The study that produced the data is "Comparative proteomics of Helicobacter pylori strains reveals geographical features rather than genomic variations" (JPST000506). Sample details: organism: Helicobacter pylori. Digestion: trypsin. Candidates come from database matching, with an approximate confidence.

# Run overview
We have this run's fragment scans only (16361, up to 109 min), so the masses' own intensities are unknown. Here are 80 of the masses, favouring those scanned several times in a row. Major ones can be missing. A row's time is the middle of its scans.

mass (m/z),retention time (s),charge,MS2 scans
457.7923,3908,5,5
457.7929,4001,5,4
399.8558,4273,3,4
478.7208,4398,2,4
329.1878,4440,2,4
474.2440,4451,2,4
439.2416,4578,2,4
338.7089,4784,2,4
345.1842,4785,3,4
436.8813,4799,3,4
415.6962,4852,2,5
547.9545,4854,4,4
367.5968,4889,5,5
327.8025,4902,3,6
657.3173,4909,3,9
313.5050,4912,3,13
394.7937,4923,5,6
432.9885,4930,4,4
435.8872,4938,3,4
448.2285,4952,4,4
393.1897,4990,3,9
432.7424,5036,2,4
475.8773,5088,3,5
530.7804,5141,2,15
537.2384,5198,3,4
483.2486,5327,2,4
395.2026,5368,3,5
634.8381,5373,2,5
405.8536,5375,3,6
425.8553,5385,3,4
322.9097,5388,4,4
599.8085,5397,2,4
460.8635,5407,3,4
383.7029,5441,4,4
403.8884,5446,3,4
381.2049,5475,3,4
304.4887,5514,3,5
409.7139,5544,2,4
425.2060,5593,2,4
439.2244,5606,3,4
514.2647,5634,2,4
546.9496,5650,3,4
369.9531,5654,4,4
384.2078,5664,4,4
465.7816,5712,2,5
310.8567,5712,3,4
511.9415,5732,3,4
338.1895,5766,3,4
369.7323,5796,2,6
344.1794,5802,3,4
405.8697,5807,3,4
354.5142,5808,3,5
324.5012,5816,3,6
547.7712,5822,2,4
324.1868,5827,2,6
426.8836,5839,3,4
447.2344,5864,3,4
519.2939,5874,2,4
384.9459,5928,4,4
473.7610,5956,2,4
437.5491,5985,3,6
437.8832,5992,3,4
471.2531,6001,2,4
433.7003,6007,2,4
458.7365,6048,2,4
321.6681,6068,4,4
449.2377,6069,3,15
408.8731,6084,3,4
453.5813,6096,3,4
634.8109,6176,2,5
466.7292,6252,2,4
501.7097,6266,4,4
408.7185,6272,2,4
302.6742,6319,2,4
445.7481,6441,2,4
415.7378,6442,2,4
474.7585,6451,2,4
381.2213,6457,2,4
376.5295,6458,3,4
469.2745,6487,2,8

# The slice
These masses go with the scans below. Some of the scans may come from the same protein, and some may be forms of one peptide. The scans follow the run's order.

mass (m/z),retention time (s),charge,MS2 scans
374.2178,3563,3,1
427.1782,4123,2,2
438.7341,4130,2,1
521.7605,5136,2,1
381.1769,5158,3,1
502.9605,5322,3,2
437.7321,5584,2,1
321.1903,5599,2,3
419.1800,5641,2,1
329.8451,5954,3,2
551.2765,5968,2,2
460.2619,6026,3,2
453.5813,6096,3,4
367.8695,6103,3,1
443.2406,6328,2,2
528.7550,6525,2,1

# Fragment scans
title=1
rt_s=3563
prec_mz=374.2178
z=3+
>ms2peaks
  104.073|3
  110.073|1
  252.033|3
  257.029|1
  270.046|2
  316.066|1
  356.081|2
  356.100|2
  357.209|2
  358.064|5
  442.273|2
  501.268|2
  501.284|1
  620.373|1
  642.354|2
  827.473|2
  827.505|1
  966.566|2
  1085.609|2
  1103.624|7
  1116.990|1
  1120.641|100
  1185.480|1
Ion assignments: 1120.641 precursor, 827.473 y7, 966.566 y8-NH3, 501.284 y4, 620.373 b5, 110.073 immonium H
Best hit: HRGIRPQTR, probable
From: Large ribosomal subunit protein uL2 (rplB, P56030)

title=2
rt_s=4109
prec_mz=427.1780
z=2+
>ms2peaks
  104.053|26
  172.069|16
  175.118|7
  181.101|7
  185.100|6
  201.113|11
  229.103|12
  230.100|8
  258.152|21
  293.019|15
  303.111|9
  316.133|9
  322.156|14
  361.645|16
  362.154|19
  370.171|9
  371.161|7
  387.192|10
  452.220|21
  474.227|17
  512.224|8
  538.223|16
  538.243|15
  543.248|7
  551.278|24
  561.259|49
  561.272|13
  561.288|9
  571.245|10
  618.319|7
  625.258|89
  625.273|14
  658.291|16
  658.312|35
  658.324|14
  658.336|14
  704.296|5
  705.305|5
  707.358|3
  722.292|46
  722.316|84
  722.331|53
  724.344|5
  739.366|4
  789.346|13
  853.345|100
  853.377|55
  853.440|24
Ion assignments: 625.258 y5, 722.316 y6, 104.053 immonium M, 538.223 y4, 322.156 y2, 229.103 b2, 316.133 b3, 175.118 y1, 704.296 y6-H2O
Best hit: MPSSEM(ox)R, confident
From: Large ribosomal subunit protein uL2 (rplB, P56030)

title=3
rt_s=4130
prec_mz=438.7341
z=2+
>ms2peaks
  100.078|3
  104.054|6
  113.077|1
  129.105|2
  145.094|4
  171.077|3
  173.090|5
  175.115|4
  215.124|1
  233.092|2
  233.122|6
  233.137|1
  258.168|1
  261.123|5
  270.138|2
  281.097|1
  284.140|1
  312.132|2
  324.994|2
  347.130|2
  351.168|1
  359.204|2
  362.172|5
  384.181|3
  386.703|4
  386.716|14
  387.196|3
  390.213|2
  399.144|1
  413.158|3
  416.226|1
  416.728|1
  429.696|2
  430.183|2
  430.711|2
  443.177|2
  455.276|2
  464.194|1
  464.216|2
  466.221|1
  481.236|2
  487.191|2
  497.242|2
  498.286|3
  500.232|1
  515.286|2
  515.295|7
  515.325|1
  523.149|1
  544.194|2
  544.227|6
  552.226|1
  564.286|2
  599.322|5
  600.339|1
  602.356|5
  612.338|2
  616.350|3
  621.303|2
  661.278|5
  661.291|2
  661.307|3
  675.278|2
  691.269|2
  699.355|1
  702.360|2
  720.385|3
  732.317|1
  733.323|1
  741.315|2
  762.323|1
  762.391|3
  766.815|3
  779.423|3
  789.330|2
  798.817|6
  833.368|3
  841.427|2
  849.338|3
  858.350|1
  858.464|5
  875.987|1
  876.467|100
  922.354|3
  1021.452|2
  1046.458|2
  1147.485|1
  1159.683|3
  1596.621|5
Ion assignments: 876.467 precursor, 515.295 y4, 261.123 b2, 599.322 y5-NH3, 362.172 b3, 616.350 y5, 762.391 y6-NH3, 498.286 y4-NH3, 779.423 y6, 702.360 b6, 390.213 y6²⁺
Best hit: PYTPSRR, possible
From: Large ribosomal subunit protein uL2 (rplB, P56030), if the peptide is right

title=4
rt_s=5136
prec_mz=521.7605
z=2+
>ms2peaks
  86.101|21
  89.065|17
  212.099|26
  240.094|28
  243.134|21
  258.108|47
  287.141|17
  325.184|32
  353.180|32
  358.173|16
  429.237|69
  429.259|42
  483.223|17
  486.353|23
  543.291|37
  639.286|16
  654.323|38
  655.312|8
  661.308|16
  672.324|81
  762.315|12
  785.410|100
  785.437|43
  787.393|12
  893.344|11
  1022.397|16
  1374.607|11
Ion assignments: 785.410 y7, 672.324 y6, 258.108 b2, 654.323 y6-H2O, 543.291 y5, 353.180 b3-H2O, 240.094 b2-H2O, 243.134 int LE, 655.312 y6-NH3
Best hit: EQLENPNAK, probable
From: Type I restriction enzyme endonuclease subunit (EGW01_05705, A0A3N5CF31)

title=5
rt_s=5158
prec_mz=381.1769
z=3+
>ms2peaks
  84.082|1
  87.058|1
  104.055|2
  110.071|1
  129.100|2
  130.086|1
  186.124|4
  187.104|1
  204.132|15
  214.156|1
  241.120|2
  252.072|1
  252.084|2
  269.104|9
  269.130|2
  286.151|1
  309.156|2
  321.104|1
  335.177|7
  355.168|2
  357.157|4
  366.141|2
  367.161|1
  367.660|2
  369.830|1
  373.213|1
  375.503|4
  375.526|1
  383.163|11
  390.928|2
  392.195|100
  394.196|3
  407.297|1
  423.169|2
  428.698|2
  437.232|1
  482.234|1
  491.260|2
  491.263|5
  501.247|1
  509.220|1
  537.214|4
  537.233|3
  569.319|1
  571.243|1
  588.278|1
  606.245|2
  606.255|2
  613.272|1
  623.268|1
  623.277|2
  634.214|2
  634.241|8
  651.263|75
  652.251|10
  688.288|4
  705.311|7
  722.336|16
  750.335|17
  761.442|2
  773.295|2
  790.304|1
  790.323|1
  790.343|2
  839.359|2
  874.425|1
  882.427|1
Ion assignments: 392.195 y4, 651.263 b6, 750.335 b7, 722.336 a7, 204.132 y2, 269.104 b2, 634.241 b6-NH3, 335.177 y3, 491.263 y5, 186.124 y2-H2O, 375.503 precursor-NH3³⁺, 537.233 b5, 104.055 immonium M, 129.100 y1-H2O, 428.698 y9-NH3²⁺, 84.082 immonium K-NH3, 482.234 int PGNNV, 623.268 a6, 110.071 immonium H, 790.323 b8-NH3, 130.086 y1-NH3, 367.161 b7-NH3²⁺, 588.278 y6-NH3
Best hit: MHPGNNVGMGK, confident
From: Large ribosomal subunit protein bL27 (rpmA, P56050)

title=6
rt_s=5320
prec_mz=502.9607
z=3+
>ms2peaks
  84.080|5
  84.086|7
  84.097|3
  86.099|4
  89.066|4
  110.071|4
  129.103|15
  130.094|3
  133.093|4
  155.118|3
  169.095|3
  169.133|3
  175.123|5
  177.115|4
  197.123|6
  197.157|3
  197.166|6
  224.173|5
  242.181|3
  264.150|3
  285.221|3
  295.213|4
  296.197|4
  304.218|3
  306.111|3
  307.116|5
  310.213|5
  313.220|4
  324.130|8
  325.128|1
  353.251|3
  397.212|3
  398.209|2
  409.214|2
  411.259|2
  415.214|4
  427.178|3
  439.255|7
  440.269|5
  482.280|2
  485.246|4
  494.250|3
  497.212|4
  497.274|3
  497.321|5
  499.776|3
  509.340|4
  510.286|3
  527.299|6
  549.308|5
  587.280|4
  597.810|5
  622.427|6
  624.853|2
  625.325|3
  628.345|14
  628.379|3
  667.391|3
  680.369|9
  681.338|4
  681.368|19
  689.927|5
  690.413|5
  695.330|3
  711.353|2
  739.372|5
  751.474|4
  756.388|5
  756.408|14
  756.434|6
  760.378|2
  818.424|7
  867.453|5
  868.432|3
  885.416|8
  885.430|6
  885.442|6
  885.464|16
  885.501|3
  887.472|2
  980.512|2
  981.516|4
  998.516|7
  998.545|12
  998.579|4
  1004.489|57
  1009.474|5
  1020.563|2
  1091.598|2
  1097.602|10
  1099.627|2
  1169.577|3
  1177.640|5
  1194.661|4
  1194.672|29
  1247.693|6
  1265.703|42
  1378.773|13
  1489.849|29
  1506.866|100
Ion assignments: 1506.866 precursor, 1265.703 y11, 681.368 y12-NH3²⁺, 885.464 y7, 756.408 y6, 628.345 y5, 1378.773 y12, 998.545 y8, 1097.602 y9, 439.255 int PVIE, 622.427 b6, 1247.693 y11-H2O, 527.299 y4, 224.173 b2-H2O, 1177.640 y10-NH3, 84.080 immonium K-NH3, 867.453 y7-H2O, 549.308 y9²⁺, 440.269 y3, 310.213 int PVI, 739.372 y6-NH3, 295.213 b3-H2O, 313.220 b3, 110.071 immonium H, 509.340 b5, 981.516 y8-NH3, 86.099 immonium L/I, 1194.661 y10, 751.474 b7, 296.197 b3-NH3, 499.776 y8²⁺, 510.286 y4-NH3, 868.432 y7-NH3, 482.280 b9-NH3²⁺, 980.512 y8-H2O
Best hit: KIAPVIEQTSHKR, confident
From: Beta sliding clamp (EC547_06950, A0AB37UY41)

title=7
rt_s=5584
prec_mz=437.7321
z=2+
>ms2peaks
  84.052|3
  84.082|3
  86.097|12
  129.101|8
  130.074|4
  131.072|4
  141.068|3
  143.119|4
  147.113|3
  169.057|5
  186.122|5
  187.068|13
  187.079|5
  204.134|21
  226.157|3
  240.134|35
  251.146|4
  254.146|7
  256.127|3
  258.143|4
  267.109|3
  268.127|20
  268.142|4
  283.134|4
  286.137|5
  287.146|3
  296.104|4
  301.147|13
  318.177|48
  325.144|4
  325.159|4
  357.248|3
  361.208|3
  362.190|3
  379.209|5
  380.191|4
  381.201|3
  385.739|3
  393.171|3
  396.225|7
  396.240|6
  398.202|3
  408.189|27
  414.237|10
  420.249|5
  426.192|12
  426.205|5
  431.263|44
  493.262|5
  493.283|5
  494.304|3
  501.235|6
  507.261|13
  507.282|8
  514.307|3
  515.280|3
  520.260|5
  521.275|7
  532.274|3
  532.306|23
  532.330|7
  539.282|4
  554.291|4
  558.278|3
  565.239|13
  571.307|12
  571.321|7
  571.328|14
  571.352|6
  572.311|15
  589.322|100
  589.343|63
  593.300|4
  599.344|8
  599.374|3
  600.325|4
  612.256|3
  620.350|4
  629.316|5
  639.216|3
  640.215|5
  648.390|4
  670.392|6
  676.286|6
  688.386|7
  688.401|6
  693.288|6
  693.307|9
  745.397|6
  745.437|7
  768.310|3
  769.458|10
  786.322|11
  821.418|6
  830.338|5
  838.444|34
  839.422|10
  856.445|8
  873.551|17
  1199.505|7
Ion assignments: 589.322 y6, 318.177 y3, 431.263 y4, 532.306 y5, 204.134 y2, 268.127 b3-H2O, 572.311 y6-NH3, 301.147 y3-NH3, 187.068 b2, 426.192 b5-H2O, 86.097 immonium L/I, 414.237 y4-NH3, 129.101 y1-H2O, 571.321 y6-H2O, 688.401 y7, 670.392 y7-H2O, 186.122 y2-H2O, 286.137 b3, 258.143 a3, 539.282 b6-H2O, 147.113 y1, 515.280 y5-NH3, 514.307 y5-H2O
Best hit: EGVGTINGK, confident
From: Beta sliding clamp (EC547_06950, A0AB37UY41)

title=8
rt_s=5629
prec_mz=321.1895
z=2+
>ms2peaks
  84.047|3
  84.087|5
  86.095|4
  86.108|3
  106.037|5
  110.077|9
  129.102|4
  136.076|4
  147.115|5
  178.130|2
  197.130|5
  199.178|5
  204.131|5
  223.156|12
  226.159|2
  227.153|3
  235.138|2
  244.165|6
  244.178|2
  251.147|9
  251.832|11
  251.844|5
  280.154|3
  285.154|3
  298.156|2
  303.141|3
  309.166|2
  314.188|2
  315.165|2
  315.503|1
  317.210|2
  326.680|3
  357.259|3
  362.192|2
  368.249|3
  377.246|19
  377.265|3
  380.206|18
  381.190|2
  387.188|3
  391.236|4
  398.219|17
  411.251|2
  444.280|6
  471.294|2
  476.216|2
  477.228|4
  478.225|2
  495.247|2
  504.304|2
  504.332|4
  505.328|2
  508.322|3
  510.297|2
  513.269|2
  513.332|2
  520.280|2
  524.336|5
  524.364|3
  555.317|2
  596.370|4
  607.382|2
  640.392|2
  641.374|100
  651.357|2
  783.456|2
Ion assignments: none made
Best hit: unidentified

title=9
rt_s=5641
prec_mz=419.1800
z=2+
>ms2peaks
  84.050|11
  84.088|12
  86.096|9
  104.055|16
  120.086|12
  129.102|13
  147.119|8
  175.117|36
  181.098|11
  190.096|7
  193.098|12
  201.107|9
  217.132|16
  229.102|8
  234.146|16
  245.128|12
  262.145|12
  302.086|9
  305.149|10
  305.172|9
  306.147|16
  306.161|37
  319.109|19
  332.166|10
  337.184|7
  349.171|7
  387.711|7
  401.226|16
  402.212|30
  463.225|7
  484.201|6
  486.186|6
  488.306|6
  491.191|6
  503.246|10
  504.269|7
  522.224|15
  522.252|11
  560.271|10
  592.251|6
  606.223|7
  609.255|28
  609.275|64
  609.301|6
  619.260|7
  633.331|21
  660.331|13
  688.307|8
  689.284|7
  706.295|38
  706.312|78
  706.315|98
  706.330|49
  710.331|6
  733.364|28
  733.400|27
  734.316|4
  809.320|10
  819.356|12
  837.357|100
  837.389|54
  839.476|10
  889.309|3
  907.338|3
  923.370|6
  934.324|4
Against scan 2, the neutral mass is about 16.00 Da lighter. Recurring here: that scan's b2 and y1. Shifted by that mass: scan 2's y2 to 306.161, y4 to 522.224, y5 to 609.275, y6 to 706.315.
Ion assignments: 837.357 precursor, 706.315 y6, 609.275 y5, 306.161 y2, 175.117 y1, 104.055 immonium M, 522.224 y4, 201.107 a2, 229.102 b2, 688.307 y6-H2O, 689.284 y6-NH3, 592.251 y5-NH3
Best hit: MPSSEMR, confident
From: Large ribosomal subunit protein uL2 (rplB, P56030)

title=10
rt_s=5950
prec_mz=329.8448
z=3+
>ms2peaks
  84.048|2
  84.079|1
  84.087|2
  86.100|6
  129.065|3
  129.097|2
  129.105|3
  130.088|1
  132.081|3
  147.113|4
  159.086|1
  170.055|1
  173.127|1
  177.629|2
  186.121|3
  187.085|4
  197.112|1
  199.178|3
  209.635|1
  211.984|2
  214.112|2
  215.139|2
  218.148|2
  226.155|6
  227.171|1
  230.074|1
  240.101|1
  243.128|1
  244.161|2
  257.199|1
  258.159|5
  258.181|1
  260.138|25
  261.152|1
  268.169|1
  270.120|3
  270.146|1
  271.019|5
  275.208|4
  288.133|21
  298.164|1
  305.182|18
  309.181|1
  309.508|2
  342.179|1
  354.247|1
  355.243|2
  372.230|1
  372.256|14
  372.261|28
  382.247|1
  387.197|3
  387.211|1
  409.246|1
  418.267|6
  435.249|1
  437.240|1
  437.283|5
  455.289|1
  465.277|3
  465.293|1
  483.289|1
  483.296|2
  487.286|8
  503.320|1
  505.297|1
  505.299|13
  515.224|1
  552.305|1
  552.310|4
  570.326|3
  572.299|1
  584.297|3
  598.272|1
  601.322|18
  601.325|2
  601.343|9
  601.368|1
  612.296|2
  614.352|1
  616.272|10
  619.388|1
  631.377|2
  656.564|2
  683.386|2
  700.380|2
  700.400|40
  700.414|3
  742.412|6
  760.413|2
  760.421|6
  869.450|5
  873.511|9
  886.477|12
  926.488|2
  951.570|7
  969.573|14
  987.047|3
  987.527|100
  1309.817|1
Ion assignments: 987.527 precursor, 700.400 y6, 372.261 y3, 260.138 a2, 288.133 b2, 886.477 y7, 616.272 b5, 487.286 y4, 869.450 y7-NH3, 275.208 y2, 147.113 y1, 584.297 y5-NH3, 387.197 b3, 270.120 b2-H2O, 601.325 y5, 257.199 y2-H2O, 130.088 y1-NH3, 354.247 y3-H2O, 515.224 int WVND, 258.181 y2-NH3
Best hit: TWVNDPKK, confident
From: Aliphatic amidase (amiE, O25067)

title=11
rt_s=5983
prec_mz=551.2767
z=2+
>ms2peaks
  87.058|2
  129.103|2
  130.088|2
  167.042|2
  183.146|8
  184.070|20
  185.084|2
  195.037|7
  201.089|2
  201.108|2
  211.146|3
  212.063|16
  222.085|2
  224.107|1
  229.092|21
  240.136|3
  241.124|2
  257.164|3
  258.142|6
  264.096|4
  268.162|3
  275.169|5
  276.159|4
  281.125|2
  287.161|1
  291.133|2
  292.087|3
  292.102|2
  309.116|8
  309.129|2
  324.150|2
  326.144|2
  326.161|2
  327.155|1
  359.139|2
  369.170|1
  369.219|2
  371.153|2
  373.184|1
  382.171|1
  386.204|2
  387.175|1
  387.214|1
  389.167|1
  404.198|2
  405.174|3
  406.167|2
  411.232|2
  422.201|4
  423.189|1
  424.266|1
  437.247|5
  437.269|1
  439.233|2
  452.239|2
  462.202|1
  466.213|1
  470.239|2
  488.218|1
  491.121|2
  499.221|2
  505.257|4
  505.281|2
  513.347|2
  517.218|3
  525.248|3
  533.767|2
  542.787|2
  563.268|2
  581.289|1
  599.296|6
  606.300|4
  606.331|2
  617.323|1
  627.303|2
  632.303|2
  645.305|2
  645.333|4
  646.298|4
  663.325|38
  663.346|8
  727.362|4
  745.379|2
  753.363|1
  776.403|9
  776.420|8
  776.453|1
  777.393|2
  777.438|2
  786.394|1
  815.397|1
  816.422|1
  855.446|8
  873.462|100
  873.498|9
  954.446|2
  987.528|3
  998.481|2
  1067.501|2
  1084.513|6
Ion assignments: 873.462 y8, 663.325 y6, 229.092 b2, 212.063 b2-NH3, 776.420 y7, 855.446 y8-H2O, 309.116 b3-NH3, 258.142 y2-NH3, 599.296 int PLGTTE, 275.169 y2, 422.201 b4-NH3, 505.257 y4, 606.300 y5, 646.298 y6-NH3, 268.162 int PLG, 386.204 y3-H2O, 129.103 y1-H2O, 326.144 b3, 411.232 a4, 130.088 y1-NH3, 439.233 b4, 645.305 y6-H2O
Best hit: NNPLGTTEQK, confident
From: Type I restriction enzyme endonuclease subunit (EGW01_05705, A0A3N5CF31)

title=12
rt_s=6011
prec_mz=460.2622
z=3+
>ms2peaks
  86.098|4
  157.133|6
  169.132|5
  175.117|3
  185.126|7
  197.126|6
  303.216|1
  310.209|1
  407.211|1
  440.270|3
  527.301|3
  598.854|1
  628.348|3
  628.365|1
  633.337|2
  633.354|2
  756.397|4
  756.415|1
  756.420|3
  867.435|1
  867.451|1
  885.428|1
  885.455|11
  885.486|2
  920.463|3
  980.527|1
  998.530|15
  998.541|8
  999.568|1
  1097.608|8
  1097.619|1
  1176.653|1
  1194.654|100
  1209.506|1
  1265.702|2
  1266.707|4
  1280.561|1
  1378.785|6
Relative to scan 6, this peptide measures about 128.10 Da lighter. Shared peaks include that scan's y4, y5, y6, y7, y8, y9, y10 and y11. Moved by the same mass: scan 6's b3 to 185.126 (b2 here).
Ion assignments: 1194.654 y10, 885.455 y7, 998.541 y8, 1097.608 y9, 185.126 b2, 157.133 a2, 1378.785 precursor, 86.098 immonium L/I, 628.348 y5, 527.301 y4, 440.270 y3, 175.117 y1, 633.354 y11²⁺, 1265.702 y11, 867.451 y7-H2O, 1176.653 y10-H2O, 980.527 y8-H2O, 756.415 y6, 303.216 y2
Best hit: IAPVIEQTSHKR, confident
From: Beta sliding clamp (EC547_06950, A0AB37UY41)

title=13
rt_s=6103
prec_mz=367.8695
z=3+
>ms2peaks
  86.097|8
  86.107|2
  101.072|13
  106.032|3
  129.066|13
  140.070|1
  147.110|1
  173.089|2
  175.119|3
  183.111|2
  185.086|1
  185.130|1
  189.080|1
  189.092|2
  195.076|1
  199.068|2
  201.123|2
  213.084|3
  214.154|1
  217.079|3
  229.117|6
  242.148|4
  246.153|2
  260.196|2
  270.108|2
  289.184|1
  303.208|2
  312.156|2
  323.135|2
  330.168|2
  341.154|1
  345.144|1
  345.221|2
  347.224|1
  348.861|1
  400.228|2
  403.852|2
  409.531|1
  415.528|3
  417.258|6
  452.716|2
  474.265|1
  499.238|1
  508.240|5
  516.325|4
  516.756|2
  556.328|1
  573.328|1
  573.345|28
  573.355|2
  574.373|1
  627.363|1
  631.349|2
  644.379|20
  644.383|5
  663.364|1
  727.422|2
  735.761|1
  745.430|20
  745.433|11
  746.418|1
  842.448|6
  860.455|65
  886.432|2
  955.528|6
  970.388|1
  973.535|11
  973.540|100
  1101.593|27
Ion assignments: 973.540 y9, 860.455 y8, 573.345 y5, 1101.593 precursor, 129.066 b2, 101.072 a2, 745.433 y7, 86.097 immonium L/I, 955.528 y9-H2O, 417.258 y3, 229.117 int LD, 842.448 y8-H2O, 644.383 y6, 516.325 y4, 242.148 b3, 175.119 y1, 727.422 y7-H2O, 201.123 int LD-CO, 400.228 y3-NH3, 303.208 y2, 348.861 y10³⁺, 185.130 int AL, 214.154 a3, 627.363 y6-NH3
Best hit: GALDTAGVNKR, confident
From: Small ribosomal subunit protein uS12 (rpsL, P0A0X4)

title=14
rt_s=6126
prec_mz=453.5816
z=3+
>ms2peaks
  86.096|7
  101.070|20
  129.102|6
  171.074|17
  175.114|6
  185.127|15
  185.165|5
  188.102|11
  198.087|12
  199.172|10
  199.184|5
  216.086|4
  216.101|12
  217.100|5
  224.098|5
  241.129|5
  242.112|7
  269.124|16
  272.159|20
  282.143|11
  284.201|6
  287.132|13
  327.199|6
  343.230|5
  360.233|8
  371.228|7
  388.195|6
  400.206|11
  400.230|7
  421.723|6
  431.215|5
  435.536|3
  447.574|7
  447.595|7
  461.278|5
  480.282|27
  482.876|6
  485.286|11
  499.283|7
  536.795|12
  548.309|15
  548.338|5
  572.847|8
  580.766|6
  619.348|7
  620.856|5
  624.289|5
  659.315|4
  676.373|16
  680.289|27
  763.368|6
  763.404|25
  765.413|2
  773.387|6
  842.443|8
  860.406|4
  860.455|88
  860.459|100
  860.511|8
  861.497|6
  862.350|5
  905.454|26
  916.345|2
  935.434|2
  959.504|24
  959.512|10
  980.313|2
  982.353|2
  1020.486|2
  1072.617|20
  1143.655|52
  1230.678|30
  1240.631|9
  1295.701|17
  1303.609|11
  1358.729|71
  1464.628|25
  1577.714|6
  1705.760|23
Ion assignments: 860.459 y9, 1358.729 precursor, 1143.655 y12, 1230.678 y13, 763.404 y8, 272.159 int SAI, 1072.617 y11, 101.070 a1, 676.373 y7, 269.124 b3-H2O, 548.309 y5, 287.132 b3, 216.101 b2, 198.087 b2-H2O, 188.102 a2, 959.512 y10, 842.443 y9-H2O, 360.233 y3, 86.096 immonium L/I, 499.283 b5, 447.574 precursor-H2O³⁺, 619.348 y6, 371.228 int SAIV, 242.112 int PSG, 421.723 y9-H2O²⁺, 461.278 y4
Best hit: (cam)-ASAIVPSGASTGKR, likely
From: Enolase (eno, P48285), if the peptide is right

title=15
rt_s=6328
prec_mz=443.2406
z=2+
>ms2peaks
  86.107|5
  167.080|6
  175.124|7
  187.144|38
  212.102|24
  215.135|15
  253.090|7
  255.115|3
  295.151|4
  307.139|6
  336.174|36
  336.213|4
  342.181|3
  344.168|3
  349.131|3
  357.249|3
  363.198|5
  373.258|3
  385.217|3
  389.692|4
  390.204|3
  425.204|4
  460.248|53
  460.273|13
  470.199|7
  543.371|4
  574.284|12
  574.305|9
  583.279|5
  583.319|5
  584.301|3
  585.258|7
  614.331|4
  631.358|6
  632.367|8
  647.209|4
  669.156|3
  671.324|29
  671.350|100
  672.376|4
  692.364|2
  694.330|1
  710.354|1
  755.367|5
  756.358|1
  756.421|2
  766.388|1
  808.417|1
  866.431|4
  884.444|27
Ion assignments: 671.350 y6, 460.248 y4, 187.144 a2, 336.174 y6²⁺, 212.102 int PN, 215.135 b2, 574.284 y5, 363.198 y3, 694.330 b7-NH3
Best hit: TIPNPSTR, probable
From: ABC transporter substrate-binding protein (F7218_00975, A0A7K1NYG6)

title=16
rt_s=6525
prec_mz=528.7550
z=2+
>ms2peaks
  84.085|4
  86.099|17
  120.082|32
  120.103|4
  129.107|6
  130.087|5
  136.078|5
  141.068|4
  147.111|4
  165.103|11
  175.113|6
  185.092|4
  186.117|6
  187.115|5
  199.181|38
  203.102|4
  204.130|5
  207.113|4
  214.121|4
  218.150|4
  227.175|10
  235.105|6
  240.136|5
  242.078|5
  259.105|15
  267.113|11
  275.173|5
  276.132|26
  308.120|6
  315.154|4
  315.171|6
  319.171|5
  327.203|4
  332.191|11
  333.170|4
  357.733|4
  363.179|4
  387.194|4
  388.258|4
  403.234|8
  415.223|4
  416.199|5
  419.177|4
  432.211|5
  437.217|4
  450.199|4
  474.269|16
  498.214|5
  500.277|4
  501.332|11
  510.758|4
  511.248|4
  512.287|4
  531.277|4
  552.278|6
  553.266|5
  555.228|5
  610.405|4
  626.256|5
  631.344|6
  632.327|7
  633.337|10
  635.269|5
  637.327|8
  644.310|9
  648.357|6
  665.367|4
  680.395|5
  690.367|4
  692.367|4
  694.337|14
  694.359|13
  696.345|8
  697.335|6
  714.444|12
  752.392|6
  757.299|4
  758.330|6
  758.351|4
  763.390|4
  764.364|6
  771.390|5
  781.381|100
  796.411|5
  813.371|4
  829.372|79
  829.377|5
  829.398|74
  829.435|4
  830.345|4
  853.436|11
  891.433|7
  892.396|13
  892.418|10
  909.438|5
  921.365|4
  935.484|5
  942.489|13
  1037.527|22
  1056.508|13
Ion assignments: 781.381 y8, 120.082 immonium F, 276.132 b2, 474.269 y5, 259.105 b2-NH3, 1056.508 precursor, 694.359 y7, 892.396 b9-H2O, 332.191 y3, 892.418 y9-NH3, 637.327 y6, 403.234 y4, 891.433 y9-H2O, 764.364 y8-NH3, 315.171 y3-NH3, 136.078 immonium Y, 130.087 y1-NH3, 909.438 y9, 319.171 y6²⁺, 218.150 y2, 147.111 y1
Best hit: FQSGYAANAK, confident
From: Flagellar hook-associated protein 1 (C2842_05780, A0AAC8SBB5)

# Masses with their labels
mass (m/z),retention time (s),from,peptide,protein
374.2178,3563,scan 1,HRGIRPQTR,rplB
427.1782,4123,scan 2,MPSSEM(ox)R,rplB
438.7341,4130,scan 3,PYTPSRR (uncertain),"rplB, if the peptide is right"
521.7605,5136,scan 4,EQLENPNAK,Type I restriction enzyme endonuclease subunit (A0A3N5CF31)
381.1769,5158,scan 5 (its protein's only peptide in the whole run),MHPGNNVGMGK,rpmA (rests on one peptide)
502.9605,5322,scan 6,KIAPVIEQTSHKR,Beta sliding clamp (A0AB37UY41)
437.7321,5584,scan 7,EGVGTINGK,Beta sliding clamp (A0AB37UY41)
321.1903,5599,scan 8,unassigned,-
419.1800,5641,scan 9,MPSSEMR,rplB
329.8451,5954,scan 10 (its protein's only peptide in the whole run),TWVNDPKK,amiE (rests on one peptide)
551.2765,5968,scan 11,NNPLGTTEQK,Type I restriction enzyme endonuclease subunit (A0A3N5CF31)
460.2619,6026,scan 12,IAPVIEQTSHKR,Beta sliding clamp (A0AB37UY41)
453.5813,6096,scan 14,(cam)-ASAIVPSGASTGKR (uncertain),"eno, if the peptide is right"
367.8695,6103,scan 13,GALDTAGVNKR,rpsL
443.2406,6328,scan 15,TIPNPSTR,ABC transporter substrate-binding protein (A0A7K1NYG6)
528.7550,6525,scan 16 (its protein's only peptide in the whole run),FQSGYAANAK,Flagellar hook-associated protein 1 (A0AAC8SBB5) (rests on one peptide)

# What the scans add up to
- Scans 1, 2 and 9: 2 peptides of Large ribosomal subunit protein uL2 (rplB, P56030). These scans cover residues 177-183 and 214-222 of its 276 residues. Scan 3 may belong here too.
- Scans 4 and 11: 2 peptides of Type I restriction enzyme endonuclease subunit (EGW01_05705, A0A3N5CF31). These scans cover residues 375-383 and 454-463 of its 1000 residues.
- Scans 6, 7 and 12: 3 peptides of Beta sliding clamp (EC547_06950, A0AB37UY41). These scans cover residues 65-73 and 140-152 of its 374 residues.